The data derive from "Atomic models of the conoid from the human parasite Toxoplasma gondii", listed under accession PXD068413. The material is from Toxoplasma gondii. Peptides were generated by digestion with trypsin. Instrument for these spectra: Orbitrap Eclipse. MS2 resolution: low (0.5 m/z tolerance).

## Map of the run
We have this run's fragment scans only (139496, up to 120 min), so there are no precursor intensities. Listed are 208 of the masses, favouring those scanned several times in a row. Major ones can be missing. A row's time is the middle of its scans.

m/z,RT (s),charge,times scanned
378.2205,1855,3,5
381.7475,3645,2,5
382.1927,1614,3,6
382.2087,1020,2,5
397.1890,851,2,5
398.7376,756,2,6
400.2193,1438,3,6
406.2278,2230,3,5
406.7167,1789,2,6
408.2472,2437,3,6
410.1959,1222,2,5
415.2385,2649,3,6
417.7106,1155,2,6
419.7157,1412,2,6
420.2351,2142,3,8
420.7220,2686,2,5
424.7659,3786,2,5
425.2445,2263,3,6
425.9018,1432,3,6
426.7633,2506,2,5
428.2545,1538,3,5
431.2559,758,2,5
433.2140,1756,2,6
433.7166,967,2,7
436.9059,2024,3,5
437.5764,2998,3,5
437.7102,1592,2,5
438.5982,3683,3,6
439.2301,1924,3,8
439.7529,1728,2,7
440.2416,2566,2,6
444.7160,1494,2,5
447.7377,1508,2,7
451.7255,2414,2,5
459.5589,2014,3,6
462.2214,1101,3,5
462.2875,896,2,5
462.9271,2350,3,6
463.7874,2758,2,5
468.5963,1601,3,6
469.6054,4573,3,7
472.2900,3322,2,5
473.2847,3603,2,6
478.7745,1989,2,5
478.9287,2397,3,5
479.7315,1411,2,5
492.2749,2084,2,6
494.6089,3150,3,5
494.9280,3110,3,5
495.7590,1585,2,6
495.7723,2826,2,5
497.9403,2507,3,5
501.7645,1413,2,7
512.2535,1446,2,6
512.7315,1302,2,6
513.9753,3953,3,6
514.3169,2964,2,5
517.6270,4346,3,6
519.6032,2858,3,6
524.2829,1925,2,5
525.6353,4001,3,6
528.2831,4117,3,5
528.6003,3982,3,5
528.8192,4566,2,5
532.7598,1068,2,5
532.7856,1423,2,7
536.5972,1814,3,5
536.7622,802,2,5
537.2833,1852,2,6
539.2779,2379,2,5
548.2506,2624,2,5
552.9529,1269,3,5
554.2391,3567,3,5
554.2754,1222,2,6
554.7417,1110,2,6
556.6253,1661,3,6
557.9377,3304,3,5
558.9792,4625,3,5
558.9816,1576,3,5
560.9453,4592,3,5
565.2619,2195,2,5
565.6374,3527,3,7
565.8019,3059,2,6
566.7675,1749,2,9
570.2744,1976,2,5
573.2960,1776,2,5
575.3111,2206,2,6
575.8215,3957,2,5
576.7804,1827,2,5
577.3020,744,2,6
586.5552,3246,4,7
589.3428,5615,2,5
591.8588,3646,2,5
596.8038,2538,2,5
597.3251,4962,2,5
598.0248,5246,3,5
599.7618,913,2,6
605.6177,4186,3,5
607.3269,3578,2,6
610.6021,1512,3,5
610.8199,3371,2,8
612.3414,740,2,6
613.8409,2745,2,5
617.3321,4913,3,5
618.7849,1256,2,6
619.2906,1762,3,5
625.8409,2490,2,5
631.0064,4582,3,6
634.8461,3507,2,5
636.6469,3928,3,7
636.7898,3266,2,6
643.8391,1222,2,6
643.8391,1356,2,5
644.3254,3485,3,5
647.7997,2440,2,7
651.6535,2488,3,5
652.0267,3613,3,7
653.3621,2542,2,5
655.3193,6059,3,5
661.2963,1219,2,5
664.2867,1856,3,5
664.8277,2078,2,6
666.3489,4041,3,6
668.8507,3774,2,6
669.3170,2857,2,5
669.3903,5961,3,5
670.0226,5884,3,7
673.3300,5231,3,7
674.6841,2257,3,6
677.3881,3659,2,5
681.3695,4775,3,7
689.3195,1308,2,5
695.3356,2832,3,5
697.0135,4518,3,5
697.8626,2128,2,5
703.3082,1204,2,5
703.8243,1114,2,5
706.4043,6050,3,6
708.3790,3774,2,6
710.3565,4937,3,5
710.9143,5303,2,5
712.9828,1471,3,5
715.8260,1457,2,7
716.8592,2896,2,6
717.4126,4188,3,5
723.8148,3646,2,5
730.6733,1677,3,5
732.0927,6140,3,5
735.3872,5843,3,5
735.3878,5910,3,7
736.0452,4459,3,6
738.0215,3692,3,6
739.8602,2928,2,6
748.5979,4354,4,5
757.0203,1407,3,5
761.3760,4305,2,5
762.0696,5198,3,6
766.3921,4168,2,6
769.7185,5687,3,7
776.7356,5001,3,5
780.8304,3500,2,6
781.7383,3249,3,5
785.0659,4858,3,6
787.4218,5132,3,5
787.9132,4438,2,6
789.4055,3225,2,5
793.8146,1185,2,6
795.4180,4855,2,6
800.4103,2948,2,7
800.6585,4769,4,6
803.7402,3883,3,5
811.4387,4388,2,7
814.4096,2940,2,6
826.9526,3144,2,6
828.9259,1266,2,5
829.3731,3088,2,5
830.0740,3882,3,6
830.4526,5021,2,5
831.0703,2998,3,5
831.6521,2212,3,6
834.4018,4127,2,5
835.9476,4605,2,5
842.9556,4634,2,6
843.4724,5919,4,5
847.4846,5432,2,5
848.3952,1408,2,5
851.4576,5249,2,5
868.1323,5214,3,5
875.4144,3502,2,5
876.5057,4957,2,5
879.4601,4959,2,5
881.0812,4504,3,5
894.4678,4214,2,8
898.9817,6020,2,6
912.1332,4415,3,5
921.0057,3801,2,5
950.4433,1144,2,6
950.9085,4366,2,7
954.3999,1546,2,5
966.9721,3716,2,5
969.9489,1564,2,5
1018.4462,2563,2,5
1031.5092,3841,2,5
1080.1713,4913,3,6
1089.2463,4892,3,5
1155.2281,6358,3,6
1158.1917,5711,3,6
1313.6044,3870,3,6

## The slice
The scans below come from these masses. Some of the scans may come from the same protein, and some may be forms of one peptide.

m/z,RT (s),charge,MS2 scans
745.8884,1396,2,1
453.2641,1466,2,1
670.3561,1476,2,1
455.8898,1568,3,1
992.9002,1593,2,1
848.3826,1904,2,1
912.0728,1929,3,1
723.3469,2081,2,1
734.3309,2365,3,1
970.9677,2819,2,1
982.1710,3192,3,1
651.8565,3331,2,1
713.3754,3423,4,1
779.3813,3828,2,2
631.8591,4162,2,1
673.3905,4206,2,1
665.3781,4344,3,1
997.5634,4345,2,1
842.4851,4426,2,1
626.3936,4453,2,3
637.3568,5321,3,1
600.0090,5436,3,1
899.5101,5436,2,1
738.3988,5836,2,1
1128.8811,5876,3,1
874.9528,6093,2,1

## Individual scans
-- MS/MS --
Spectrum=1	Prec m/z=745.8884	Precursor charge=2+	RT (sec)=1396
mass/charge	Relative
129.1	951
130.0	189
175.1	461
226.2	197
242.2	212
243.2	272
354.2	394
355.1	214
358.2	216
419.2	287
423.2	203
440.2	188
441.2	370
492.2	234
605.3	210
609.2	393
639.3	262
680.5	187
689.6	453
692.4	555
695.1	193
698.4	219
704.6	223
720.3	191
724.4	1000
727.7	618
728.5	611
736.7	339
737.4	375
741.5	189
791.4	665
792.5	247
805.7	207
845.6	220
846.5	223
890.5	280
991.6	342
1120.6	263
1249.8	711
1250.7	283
Interpreted peaks: 175.1 y_1, 704.6 y_6, 805.7 y_7, 991.6 y_9, 1120.6 y_10, 1249.8 y_11, 689.6 y_12^2+, 242.2 b_2, 680.5 y_12-18^2+, 354.2 b_3-17, 736.7 p-18^2+, 1250.7 y_11 iso1
Top candidate: LKEEGETETLVSR (prob. 0.99)
From: DNA topoisomerase (ATP-hydrolyzing) (TGME49_221330, S8GTS7)

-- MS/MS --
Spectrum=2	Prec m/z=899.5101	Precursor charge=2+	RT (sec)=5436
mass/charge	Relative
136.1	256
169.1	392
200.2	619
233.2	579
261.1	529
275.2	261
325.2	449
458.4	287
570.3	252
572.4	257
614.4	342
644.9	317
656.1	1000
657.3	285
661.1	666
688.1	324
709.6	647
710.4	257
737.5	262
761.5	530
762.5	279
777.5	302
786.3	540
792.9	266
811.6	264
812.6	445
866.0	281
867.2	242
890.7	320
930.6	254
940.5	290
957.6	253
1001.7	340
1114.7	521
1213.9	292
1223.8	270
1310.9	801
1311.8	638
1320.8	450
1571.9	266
Interpreted peaks: 275.2 y_2, 572.4 y_5, 930.6 y_8, 1001.7 y_9, 1114.7 y_10, 1213.9 y_11, 1310.9 y_12, 656.1 y_12^2+, 737.5 y_13^2+, 786.3 y_14^2+, 325.2 b_3, 200.2 a_2, 890.7 p-18^2+, 136.1 imm. Y, 1311.8 y_12 iso1
Top candidate: NLPYPVLAETQAILQK (prob. 0.99)
From: Uncharacterized protein (TGME49_282070, S8GP80)

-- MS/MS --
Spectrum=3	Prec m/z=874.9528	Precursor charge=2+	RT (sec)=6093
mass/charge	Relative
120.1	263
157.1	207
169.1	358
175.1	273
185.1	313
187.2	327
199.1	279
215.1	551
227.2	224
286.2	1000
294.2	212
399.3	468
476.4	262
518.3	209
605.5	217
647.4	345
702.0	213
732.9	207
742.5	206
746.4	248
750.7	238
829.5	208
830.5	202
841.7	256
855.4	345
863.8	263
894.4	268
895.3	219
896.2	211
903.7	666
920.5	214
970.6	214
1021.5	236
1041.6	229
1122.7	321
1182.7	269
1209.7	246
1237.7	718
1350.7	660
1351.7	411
Interpreted peaks: 518.3 y_4, 647.4 y_5, 746.4 y_6, 1021.5 y_8, 1122.7 y_9, 1237.7 y_10, 1350.7 y_11, 215.1 b_2, 286.2 b_3, 399.3 b_4, 187.2 a_2, 120.1 imm. F, 1351.7 y_11 iso1
Top candidate: DVALLDTQFVEELEK (prob. 0.99)
From: DNA topoisomerase (ATP-hydrolyzing) (TGME49_221330, S8GTS7)

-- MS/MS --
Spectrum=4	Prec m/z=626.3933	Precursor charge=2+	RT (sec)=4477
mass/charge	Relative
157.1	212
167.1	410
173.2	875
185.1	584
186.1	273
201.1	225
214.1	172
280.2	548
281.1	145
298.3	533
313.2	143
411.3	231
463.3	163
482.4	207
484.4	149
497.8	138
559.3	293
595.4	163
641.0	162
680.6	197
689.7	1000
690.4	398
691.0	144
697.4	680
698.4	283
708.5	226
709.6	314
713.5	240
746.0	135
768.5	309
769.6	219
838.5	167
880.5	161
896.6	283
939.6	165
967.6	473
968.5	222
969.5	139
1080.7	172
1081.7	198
Interpreted peaks: nothing assigned
Top candidate: no confident match

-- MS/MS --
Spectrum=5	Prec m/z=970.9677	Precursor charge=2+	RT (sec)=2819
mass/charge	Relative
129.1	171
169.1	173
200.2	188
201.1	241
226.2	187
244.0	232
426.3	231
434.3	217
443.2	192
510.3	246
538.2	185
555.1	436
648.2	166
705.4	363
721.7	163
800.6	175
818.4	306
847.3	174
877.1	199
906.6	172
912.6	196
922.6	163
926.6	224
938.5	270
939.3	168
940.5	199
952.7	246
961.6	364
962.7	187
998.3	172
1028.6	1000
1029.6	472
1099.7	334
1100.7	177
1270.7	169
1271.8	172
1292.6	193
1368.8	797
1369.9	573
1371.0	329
Interpreted peaks: 648.2 y_5, 705.4 y_6, 818.4 y_7, 1028.6 y_9, 1099.7 y_10, 1271.8 y_12, 1368.8 y_13, 906.6 y_17^2+, 129.1 b_2, 200.2 b_3, 443.2 b_5, 912.6 b_10, 1292.6 b_14, 800.6 y_7-18, 426.3 b_5-17, 555.1 b_6-17, 961.6 p-18^2+, 1029.6 y_9 iso1, 1100.7 y_10 iso1, 1369.9 y_13 iso1
Top candidate: GAAENEPATAPLLGEENEK with an M+1 precursor (prob. 0.99)
From: Tetratricopeptide repeat-containing protein (TGME49_247000, A0A125YYD1)

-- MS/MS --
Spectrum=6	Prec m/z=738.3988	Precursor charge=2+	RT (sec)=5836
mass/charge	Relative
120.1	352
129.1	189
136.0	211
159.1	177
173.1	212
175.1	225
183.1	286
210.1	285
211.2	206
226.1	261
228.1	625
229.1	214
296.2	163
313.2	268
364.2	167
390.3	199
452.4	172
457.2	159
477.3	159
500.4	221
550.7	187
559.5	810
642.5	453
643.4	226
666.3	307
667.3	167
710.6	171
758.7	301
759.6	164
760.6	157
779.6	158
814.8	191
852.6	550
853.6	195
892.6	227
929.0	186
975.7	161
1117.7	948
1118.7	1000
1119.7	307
Interpreted peaks: 390.3 y_3, 666.3 y_5, 779.6 y_6, 892.6 y_7, 1117.7 y_9, 559.5 y_9^2+, 129.1 y_1-18, 228.1 b_3-18, 120.1 imm. F, 667.3 y_5 iso1
Top candidate: GTSLPQLLFEGWK (prob. 0.99)
From: DNA topoisomerase (ATP-hydrolyzing) (TGME49_221330, S8GTS7)

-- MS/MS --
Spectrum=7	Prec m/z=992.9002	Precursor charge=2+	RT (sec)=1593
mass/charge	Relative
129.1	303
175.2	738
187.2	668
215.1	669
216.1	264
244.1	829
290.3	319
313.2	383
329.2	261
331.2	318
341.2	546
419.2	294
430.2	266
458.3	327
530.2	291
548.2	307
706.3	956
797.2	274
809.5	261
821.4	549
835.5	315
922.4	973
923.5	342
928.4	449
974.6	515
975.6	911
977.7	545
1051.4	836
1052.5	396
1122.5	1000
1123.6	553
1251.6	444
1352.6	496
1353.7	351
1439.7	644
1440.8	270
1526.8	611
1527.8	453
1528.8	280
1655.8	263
Interpreted peaks: 175.2 y_1, 290.3 y_2, 419.2 y_3, 548.2 y_4, 706.3 y_6, 821.4 y_7, 922.4 y_8, 1051.4 y_9, 1122.5 y_10, 1251.6 y_11, 1352.6 y_12, 1439.7 y_13, 1526.8 y_14, 1655.8 y_15, 215.1 b_2, 329.2 b_3, 458.3 b_4, 530.2 y_4-18, 187.2 a_2, 430.2 a_4, 923.5 y_8 iso1, 1052.5 y_9 iso1, 1123.6 y_10 iso1, 1353.7 y_12 iso1, 1440.8 y_13 iso1, 1527.8 y_14 iso1
Top candidate: DVNESSTEAETDASEEDR with an M+1 precursor (prob. 0.99)
From: DNA topoisomerase (ATP-hydrolyzing) (TGME49_221330, S8GTS7)

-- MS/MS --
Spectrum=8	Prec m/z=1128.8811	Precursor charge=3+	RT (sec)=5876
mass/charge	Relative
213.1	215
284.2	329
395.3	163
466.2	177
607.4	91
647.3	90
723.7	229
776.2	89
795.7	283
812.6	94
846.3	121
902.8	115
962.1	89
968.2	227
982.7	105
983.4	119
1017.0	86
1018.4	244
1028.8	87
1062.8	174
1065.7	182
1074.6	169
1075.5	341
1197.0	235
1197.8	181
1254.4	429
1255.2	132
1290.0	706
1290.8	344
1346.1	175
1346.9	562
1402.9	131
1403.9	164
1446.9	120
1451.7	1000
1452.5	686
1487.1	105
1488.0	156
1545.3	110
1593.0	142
Interpreted peaks: 647.3 y_10^2+, 795.7 y_13^2+, 846.3 y_14^2+, 902.8 y_15^2+, 1018.4 y_17^2+, 1074.6 y_18^2+, 1197.0 y_20^2+, 1254.4 y_21^2+, 1290.0 y_22^2+, 1346.1 y_23^2+, 1402.9 y_24^2+, 1451.7 y_25^2+, 968.2 y_25^3+, 1487.1 y_26^2+, 1593.0 y_28^2+, 1065.7 y_18-18^2+, 466.2 b_5-18, 982.7 y_16^2+ or b_19^2+
Top candidate: EAPDAPLLADEDIAC[+57.0215]LTPAEESFLLEQDRR (prob. 0.99)
From: Tetratricopeptide repeat-containing protein (TGME49_247000, A0A125YYD1)

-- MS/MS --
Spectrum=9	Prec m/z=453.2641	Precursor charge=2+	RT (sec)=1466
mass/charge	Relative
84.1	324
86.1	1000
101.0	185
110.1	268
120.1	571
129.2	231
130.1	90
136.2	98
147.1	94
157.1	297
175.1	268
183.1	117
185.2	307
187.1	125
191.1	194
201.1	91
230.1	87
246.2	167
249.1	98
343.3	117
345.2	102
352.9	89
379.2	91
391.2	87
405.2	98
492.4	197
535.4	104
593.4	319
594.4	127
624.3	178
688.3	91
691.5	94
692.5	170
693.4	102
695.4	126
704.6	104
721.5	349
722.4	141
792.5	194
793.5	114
Interpreted peaks: 175.1 y_1, 246.2 y_2, 345.2 y_3, 492.4 y_4, 593.4 y_5, 721.5 y_6, 792.5 y_7, 185.2 b_2, 157.1 y_1-18 or a_2, 120.1 imm. F, 594.4 y_5 iso1, 722.4 y_6 iso1, 793.5 y_7 iso1
Top candidate: LAQTFVAR (prob. 0.99)
From: DNA topoisomerase (ATP-hydrolyzing) (TGME49_221330, S8GTS7)

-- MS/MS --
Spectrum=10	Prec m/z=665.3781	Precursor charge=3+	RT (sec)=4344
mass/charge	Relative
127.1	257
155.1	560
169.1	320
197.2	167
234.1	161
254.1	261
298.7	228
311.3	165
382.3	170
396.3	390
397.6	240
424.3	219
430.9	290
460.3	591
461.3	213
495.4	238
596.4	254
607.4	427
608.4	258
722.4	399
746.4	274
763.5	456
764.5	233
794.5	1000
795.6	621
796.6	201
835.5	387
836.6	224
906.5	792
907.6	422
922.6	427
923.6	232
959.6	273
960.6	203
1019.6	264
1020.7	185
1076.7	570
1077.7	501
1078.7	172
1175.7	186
Interpreted peaks: 596.4 y_5, 298.7 y_5^2+, 794.5 y_7, 922.6 y_9, 763.5 b_8, 430.9 b_9^2+, 959.6 b_10, 254.1 y_2-18, 746.4 b_8-17, 311.3 a_3, 382.3 a_4 or b_8^2+, 795.6 y_7 iso1, 923.6 y_9 iso1, 960.6 b_10 iso1
Top candidate: QPLAGPQAPVLGAPTPNLPR (prob. 0.90)
From: Uncharacterized protein (TGME49_282070, S8GP80)

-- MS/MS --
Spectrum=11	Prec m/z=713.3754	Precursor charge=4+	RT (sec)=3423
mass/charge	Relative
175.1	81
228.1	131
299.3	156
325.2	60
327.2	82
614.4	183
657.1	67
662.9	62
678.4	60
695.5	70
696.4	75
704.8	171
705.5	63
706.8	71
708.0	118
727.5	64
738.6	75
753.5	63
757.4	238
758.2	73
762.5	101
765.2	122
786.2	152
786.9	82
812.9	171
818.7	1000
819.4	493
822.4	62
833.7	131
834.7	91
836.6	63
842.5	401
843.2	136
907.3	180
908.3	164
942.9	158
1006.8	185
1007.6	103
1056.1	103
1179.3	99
Interpreted peaks: 175.1 y_1, 765.2 y_14^2+, 833.7 y_15^2+, 907.3 y_16^2+, 1006.8 y_18^2+, 1056.1 y_19^2+, 704.8 y_19^3+, 757.4 y_21^3+, 786.2 y_22^3+, 818.7 y_23^3+, 842.5 y_24^3+, 228.1 b_3, 327.2 b_4, 696.4 y_7-18, 822.4 b_10-17, 299.3 a_4, 942.9 y_17^2+ or b_19^2+
Top candidate: GAVVAPSGTVQAFHQSC[+57.0215]SVRPLGGAQLR (prob. 0.99)
From: Uncharacterized protein (TGME49_282070, S8GP80)

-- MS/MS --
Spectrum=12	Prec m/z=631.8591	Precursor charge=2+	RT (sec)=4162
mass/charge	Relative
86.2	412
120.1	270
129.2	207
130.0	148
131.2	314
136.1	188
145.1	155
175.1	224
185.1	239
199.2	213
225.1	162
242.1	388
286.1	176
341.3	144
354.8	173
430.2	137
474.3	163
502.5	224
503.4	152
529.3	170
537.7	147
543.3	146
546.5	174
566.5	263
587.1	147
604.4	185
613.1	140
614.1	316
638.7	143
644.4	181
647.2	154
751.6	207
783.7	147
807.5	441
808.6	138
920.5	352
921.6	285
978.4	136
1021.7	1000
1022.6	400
Interpreted peaks: 175.1 y_1, 430.2 y_4, 529.3 y_5, 644.4 y_6, 807.5 y_7, 920.5 y_8, 1021.7 y_9, 242.1 b_2, 502.5 y_9-18^2+, 566.5 y_10-18^2+, 225.1 b_2-17, 136.1 imm. Y, 808.6 y_7 iso1, 1022.6 y_9 iso1
Top candidate: LQTLYDVVGVR (prob. 0.99)
From: Chorein N-terminal domain-containing protein (TGME49_291180, S8F0C5)

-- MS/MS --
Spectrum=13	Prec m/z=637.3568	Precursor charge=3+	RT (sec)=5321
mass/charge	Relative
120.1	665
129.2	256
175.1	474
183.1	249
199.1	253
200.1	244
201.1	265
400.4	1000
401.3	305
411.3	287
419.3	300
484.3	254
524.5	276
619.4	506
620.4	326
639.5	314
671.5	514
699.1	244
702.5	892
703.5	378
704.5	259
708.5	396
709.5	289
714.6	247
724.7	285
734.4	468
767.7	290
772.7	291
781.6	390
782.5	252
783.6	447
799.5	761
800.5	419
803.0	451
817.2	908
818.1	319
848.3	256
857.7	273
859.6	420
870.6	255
Interpreted peaks: 175.1 y_1, 401.3 y_3, 201.1 y_3^2+, 671.5 y_6, 799.5 y_7, 400.4 y_7^2+, 870.6 y_8, 484.3 y_9^2+, 783.6 y_15^2+, 848.3 y_16^2+, 708.5 b_7, 120.1 imm. F, 800.5 y_7 iso1
Top candidate: LTEPPLGFSPAQAQALLR with an M+1 precursor (prob. 0.99)
From: DNA topoisomerase (ATP-hydrolyzing) (TGME49_221330, S8GTS7)

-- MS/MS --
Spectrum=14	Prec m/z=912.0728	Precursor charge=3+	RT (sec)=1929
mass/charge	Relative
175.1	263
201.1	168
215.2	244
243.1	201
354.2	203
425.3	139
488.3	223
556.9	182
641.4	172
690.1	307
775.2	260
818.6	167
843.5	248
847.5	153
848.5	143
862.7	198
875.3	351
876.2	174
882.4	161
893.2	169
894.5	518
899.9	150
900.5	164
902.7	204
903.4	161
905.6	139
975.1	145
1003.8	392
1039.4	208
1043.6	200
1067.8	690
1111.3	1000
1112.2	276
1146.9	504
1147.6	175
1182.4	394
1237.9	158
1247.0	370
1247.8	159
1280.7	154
Interpreted peaks: 175.1 y_1, 843.5 y_8, 775.2 y_15^2+, 875.3 y_17^2+, 975.1 y_19^2+, 1003.8 y_20^2+, 1067.8 y_22^2+, 1111.3 y_23^2+, 1146.9 y_24^2+, 1182.4 y_25^2+, 1247.0 y_26^2+, 243.1 b_2, 1280.7 b_27^2+, 354.2 b_3-18, 425.3 b_4-18, 215.2 a_2, 1039.4 b_12-18 or y_21^2+
Top candidate: EIEAASGAGEAAETGTSDEDAETGPGRR (prob. 0.90)
From: Chorein N-terminal domain-containing protein (TGME49_291180, S8F0C5)

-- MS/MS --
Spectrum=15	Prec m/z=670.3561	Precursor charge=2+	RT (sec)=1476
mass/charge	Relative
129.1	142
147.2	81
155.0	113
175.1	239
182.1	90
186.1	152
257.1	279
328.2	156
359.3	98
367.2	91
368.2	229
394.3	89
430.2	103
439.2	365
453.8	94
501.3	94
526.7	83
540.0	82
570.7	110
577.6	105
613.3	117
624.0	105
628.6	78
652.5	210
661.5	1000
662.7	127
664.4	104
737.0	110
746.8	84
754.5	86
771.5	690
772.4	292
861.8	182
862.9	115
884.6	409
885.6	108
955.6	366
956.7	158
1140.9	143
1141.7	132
Interpreted peaks: 175.1 y_1, 359.3 y_3, 430.2 y_4, 501.3 y_5, 771.5 y_8, 884.6 y_9, 955.6 y_10, 257.1 b_3, 754.5 y_8-17, 182.1 b_2-18, 367.2 b_4-18, 368.2 b_4-17, 439.2 b_5-17, 661.5 p-18^2+, 772.4 y_8 iso1, 885.6 y_9 iso1, 956.7 y_10 iso1
Top candidate: QAGQALGNVAASPR (prob. 0.99)
From: Uncharacterized protein (TGME49_282070, S8GP80)

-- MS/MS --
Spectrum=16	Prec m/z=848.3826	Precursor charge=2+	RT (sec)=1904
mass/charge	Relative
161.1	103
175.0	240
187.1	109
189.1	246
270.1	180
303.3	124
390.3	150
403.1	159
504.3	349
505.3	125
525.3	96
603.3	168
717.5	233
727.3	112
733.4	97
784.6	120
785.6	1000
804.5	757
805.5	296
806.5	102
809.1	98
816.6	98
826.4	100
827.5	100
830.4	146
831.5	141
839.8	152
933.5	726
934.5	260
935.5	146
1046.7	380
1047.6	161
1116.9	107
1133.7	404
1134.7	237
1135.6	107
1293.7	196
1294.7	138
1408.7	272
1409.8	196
Interpreted peaks: 175.0 y_1, 303.3 y_2, 390.3 y_3, 504.3 y_4, 603.3 y_5, 717.5 y_6, 804.5 y_7, 933.5 y_8, 1046.7 y_9, 1133.7 y_10, 1293.7 y_11, 1408.7 y_12, 189.1 b_2, 403.1 b_4, 270.1 b_3-18, 161.1 a_2, 505.3 y_4 iso1, 805.5 y_7 iso1, 934.5 y_8 iso1, 1047.6 y_9 iso1, 1134.7 y_10 iso1, 1294.7 y_11 iso1, 1409.8 y_12 iso1
Top candidate: TSVDC[+57.0215]SLESNVNSQR (prob. 0.99)
From: Uncharacterized protein (TGME49_282070, S8GP80)

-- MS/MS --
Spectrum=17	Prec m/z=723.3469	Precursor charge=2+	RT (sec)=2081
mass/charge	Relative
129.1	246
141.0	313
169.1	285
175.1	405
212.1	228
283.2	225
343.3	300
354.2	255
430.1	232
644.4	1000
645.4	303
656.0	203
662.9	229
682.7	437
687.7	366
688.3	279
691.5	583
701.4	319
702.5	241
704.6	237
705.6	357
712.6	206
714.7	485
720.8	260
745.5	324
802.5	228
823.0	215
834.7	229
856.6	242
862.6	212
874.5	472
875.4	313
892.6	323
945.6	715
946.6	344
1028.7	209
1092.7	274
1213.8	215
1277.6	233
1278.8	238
Interpreted peaks: 175.1 y_1, 343.3 y_3, 644.4 y_6, 745.5 y_7, 874.5 y_8, 945.6 y_9, 1092.7 y_10, 1277.6 y_12, 169.1 b_2, 283.2 b_3, 354.2 b_4, 701.4 b_7, 802.5 b_8, 856.6 y_8-18, 714.7 p-18^2+, 645.4 y_6 iso1, 875.4 y_8 iso1, 946.6 y_9 iso1
Top candidate: APNAM[+15.9949]AETPGFPAR (prob. 0.99)
From: Uncharacterized protein (TGME49_282070, S8GP80)

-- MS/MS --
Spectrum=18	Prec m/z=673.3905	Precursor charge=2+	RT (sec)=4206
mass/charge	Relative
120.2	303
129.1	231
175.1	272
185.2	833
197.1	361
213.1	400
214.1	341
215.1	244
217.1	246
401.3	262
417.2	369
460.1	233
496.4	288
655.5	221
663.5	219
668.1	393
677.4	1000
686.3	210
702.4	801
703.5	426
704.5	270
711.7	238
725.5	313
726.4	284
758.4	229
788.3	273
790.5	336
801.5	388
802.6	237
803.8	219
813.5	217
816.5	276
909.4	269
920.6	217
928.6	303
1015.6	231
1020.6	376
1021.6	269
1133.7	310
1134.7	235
Interpreted peaks: 417.2 y_4, 677.4 y_6, 790.5 y_7, 1020.6 y_9, 1133.7 y_10, 213.1 b_2, 129.1 y_1-18, 185.2 a_2, 1021.6 y_9 iso1, 1134.7 y_10 iso1
Top candidate: LVITELPYGVNK (prob. 0.99)
From: DNA topoisomerase (ATP-hydrolyzing) (TGME49_221330, S8GTS7)

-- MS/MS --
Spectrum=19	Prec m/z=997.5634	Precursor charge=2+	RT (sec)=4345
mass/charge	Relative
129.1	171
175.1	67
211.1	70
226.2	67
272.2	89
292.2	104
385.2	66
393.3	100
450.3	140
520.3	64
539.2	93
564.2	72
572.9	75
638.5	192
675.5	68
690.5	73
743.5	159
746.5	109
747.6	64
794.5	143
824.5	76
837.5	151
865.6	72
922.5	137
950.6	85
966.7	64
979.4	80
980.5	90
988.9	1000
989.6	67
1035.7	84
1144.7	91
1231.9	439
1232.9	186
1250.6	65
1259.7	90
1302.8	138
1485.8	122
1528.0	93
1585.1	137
Interpreted peaks: 175.1 y_1, 272.2 y_2, 385.2 y_3, 794.5 y_7, 865.6 y_8, 922.5 y_9, 1035.7 y_10, 1231.9 y_12, 1302.8 y_13, 1528.0 y_15, 1585.1 y_16, 226.2 b_2, 564.2 b_6, 393.3 b_4-17, 450.3 b_5-17, 675.5 b_7-17, 746.5 b_8-17, 988.9 p-18^2+, 747.6 b_8-17 iso1, 1232.9 y_12 iso1
Top candidate: QPLAGPQAPVLGAPTPNLPR (prob. 0.99)
From: Uncharacterized protein (TGME49_282070, S8GP80)

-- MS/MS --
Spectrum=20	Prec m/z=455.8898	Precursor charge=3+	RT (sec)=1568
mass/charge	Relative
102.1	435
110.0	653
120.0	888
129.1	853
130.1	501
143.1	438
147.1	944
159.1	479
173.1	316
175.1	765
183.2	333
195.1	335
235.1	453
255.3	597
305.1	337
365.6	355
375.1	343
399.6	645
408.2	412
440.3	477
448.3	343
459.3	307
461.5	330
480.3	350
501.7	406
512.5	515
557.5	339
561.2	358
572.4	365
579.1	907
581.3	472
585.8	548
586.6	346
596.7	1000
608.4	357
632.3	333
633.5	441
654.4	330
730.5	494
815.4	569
Interpreted peaks: 581.3 y_5, 815.4 y_7, 408.2 y_7^2+, 561.2 y_10^2+, 147.1 a_2, 175.1 y_1 or b_2, 480.3 y_4 or b_5, 596.7 y_11^2+ or b_12^2+, 110.0 imm. H, 120.0 imm. F
Top candidate: SSASFAPHTFASR (prob. 0.99)
From: Chorein N-terminal domain-containing protein (TGME49_291180, S8F0C5)

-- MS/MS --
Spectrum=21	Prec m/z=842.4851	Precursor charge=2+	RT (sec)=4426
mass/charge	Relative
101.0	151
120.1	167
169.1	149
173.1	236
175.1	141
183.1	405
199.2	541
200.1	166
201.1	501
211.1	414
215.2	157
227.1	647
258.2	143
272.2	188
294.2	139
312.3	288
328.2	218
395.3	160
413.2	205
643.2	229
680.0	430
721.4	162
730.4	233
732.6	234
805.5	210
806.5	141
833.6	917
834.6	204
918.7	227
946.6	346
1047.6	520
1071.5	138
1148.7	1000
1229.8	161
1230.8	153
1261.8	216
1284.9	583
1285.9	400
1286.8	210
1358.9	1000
Interpreted peaks: 805.5 y_9, 918.7 y_10, 1284.9 y_14, 643.2 y_14^2+, 201.1 b_2, 272.2 b_3, 183.1 b_2-18, 173.1 a_2, 833.6 p-18^2+, 806.5 y_9 iso1, 1285.9 y_14 iso1
Top candidate: SLAQPGVLLSAATVSAAK (prob. 0.90)
From: Chorein N-terminal domain-containing protein (TGME49_291180, S8F0C5)

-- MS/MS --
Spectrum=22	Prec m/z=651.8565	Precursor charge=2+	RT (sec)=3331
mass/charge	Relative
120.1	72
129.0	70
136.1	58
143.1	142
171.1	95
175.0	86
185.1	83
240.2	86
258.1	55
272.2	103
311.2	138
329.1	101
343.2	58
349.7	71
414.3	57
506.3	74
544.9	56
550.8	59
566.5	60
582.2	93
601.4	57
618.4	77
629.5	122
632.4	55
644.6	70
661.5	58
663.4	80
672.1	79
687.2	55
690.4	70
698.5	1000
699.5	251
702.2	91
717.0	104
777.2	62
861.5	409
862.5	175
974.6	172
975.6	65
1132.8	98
Interpreted peaks: 175.0 y_1, 601.4 y_5, 698.5 y_6, 349.7 y_6^2+, 861.5 y_7, 974.6 y_8, 1132.8 y_10, 171.1 b_2, 258.1 b_3, 329.1 b_4, 702.2 b_7, 240.2 b_3-18, 311.2 b_4-18, 143.1 a_2, 414.3 a_5, 136.1 imm. Y, 699.5 y_6 iso1, 862.5 y_7 iso1, 975.6 y_8 iso1
Top candidate: AVSALYPSPELR (prob. 0.99)
From: Uncharacterized protein (TGME49_282070, S8GP80)

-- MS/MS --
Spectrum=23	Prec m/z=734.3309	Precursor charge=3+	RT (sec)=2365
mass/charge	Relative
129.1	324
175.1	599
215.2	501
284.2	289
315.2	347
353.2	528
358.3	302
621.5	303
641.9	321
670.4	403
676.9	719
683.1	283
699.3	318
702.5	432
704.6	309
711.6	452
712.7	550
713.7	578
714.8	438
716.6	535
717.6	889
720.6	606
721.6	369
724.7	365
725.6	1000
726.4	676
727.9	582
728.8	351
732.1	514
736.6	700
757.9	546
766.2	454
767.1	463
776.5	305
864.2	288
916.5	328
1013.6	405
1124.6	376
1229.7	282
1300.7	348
Interpreted peaks: 284.2 y_2, 1013.6 y_9, 1229.7 y_11, 1300.7 y_12, 766.2 y_14^2+, 670.4 b_6, 129.1 y_1-18, 353.2 b_3-18, 215.2 a_2
Top candidate: ELQADIAC[+57.0215]ASESGNNDEIHK (prob. 0.90)
From: Uncharacterized protein (TGME49_282070, S8GP80)

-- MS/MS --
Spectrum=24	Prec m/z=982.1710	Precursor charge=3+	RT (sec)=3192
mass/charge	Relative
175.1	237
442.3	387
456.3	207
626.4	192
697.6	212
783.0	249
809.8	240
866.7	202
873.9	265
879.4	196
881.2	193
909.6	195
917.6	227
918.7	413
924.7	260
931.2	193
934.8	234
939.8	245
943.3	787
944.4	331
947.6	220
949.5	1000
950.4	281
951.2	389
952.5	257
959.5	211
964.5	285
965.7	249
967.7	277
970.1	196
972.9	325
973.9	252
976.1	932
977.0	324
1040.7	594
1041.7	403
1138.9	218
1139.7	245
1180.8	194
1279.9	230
Interpreted peaks: 175.1 y_1, 442.3 y_4, 924.7 y_8, 1180.8 y_10, 866.7 y_15^2+, 931.2 y_16^2+, 959.5 y_17^2+, 1138.9 y_21^2+, 783.0 b_16^2+, 456.3 b_5-18, 976.1 p-18^3+
Top candidate: ISSVSGHGISTGENHTAQQQLQQLPGLR with an M+1 precursor (prob. 0.45) or ISSVSGHGISTGEN[+0.9840]HTAQQQLQQLPGLR (prob. 0.25) or ISSVSGHGISTGENHTAQ[+0.9840]QQLQQLPGLR (prob. 0.15)
The 1 Da shift has two readings: isotope or deamidation.
From: Uncharacterized protein (TGME49_282070, S8GP80)

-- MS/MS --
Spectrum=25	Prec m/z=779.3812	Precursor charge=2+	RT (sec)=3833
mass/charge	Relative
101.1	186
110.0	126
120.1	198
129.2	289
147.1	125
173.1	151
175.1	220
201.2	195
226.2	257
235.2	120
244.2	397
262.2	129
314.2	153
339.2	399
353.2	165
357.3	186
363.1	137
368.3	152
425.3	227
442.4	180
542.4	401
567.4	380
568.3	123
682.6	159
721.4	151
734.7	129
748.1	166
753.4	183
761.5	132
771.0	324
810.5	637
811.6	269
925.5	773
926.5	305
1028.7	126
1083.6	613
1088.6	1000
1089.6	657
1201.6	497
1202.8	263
Interpreted peaks: 175.1 y_1, 262.2 y_2, 425.3 y_3, 567.4 y_5, 682.6 y_6, 753.4 y_7, 810.5 y_8, 925.5 y_9, 1088.6 y_10, 1201.6 y_11, 244.2 b_3, 357.3 b_4, 368.3 y_7-18^2+, 226.2 b_3-18, 339.2 b_4-18, 129.2 a_2, 442.4 a_5, 568.3 y_5 iso1, 811.6 y_8 iso1, 926.5 y_9 iso1, 1089.6 y_10 iso1, 1202.8 y_11 iso1
Top candidate: GVSLLYDGADAAYSR (prob. 0.99)
From: Uncharacterized protein (TGME49_282070, S8GP80)

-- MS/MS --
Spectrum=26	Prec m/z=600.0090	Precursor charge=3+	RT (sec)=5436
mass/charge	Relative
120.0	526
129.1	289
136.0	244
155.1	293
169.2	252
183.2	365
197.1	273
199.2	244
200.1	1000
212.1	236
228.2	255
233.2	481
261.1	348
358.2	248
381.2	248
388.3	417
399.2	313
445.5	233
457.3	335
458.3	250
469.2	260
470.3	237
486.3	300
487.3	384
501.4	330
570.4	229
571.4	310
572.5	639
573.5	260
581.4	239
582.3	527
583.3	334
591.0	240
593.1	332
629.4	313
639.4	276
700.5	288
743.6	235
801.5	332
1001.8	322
Interpreted peaks: 388.3 y_3, 501.4 y_4, 572.5 y_5, 700.5 y_6, 801.5 y_7, 228.2 b_2, 200.1 a_2, 129.1 y_1-18 or y_2-18^2+, 136.0 imm. Y, 573.5 y_5 iso1
Top candidate: NLPYPVLAETQAILQK (prob. 0.90)
From: Uncharacterized protein (TGME49_282070, S8GP80)

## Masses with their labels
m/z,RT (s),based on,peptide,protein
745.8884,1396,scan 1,LKEEGETETLVSR,DNA topoisomerase (ATP-hydrolyzing) (S8GTS7)
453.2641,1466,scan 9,LAQTFVAR,DNA topoisomerase (ATP-hydrolyzing) (S8GTS7)
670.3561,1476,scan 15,QAGQALGNVAASPR,Uncharacterized protein (S8GP80)
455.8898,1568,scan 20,SSASFAPHTFASR,Chorein N-terminal domain-containing protein (S8F0C5)
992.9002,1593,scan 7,DVNESSTEAETDASEEDR with an M+1 precursor,DNA topoisomerase (ATP-hydrolyzing) (S8GTS7)
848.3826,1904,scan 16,TSVDC[+57.0215]SLESNVNSQR,Uncharacterized protein (S8GP80)
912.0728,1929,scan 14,EIEAASGAGEAAETGTSDEDAETGPGRR,Chorein N-terminal domain-containing protein (S8F0C5)
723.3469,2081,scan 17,APNAM[+15.9949]AETPGFPAR,Uncharacterized protein (S8GP80)
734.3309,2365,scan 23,ELQADIAC[+57.0215]ASESGNNDEIHK,Uncharacterized protein (S8GP80)
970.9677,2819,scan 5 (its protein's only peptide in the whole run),GAAENEPATAPLLGEENEK with an M+1 precursor,Tetratricopeptide repeat-containing protein (A0A125YYD1) (rests on one peptide)
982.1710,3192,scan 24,ISSVSGHGISTGENHTAQQQLQQLPGLR with an M+1 precursor (uncertain),Uncharacterized protein (S8GP80)
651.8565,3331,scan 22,AVSALYPSPELR,Uncharacterized protein (S8GP80)
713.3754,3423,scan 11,GAVVAPSGTVQAFHQSC[+57.0215]SVRPLGGAQLR,Uncharacterized protein (S8GP80)
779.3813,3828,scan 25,GVSLLYDGADAAYSR,Uncharacterized protein (S8GP80)
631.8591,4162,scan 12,LQTLYDVVGVR,Chorein N-terminal domain-containing protein (S8F0C5)
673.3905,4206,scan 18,LVITELPYGVNK,DNA topoisomerase (ATP-hydrolyzing) (S8GTS7)
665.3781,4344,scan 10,QPLAGPQAPVLGAPTPNLPR,Uncharacterized protein (S8GP80)
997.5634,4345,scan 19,QPLAGPQAPVLGAPTPNLPR,Uncharacterized protein (S8GP80)
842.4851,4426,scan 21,SLAQPGVLLSAATVSAAK,Chorein N-terminal domain-containing protein (S8F0C5)
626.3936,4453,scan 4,unknown,-
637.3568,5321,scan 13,LTEPPLGFSPAQAQALLR with an M+1 precursor,DNA topoisomerase (ATP-hydrolyzing) (S8GTS7)
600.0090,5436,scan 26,NLPYPVLAETQAILQK,Uncharacterized protein (S8GP80)
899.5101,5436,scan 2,NLPYPVLAETQAILQK,Uncharacterized protein (S8GP80)
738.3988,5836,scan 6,GTSLPQLLFEGWK,DNA topoisomerase (ATP-hydrolyzing) (S8GTS7)
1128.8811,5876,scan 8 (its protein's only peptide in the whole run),EAPDAPLLADEDIAC[+57.0215]LTPAEESFLLEQDRR,Tetratricopeptide repeat-containing protein (A0A125YYD1) (rests on one peptide)
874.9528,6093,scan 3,DVALLDTQFVEELEK,DNA topoisomerase (ATP-hydrolyzing) (S8GTS7)

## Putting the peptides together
- Scans 1, 3, 6, 7, 9, 13 and 18: 7 peptides of DNA topoisomerase (ATP-hydrolyzing) (TGME49_221330, S8GTS7). These scans cover residues 273-287, 360-367, 557-568, 709-726, 912-942 and 1081-1093 of its 1597 residues.
- Scans 2, 10, 11, 15, 16, 17, 19, 22, 23, 24, 25 and 26: 10 peptides of Uncharacterized protein (TGME49_282070, S8GP80). These scans cover residues 171-198, 246-260, 413-432, 534-548, 666-677, 874-887, 973-1000, 1012-1025, 1069-1084 and 1117-1136 of its 1172 residues.
- Scans 5 and 8: 2 peptides of Tetratricopeptide repeat-containing protein (TGME49_247000, A0A125YYD1). These scans cover residues 217-246 and 444-462 of its 888 residues.
- Scans 12, 14, 20 and 21: 4 peptides of Chorein N-terminal domain-containing protein (TGME49_291180, S8F0C5). These scans cover residues 472-482, 1127-1172 and 3511-3523 of its 5354 residues.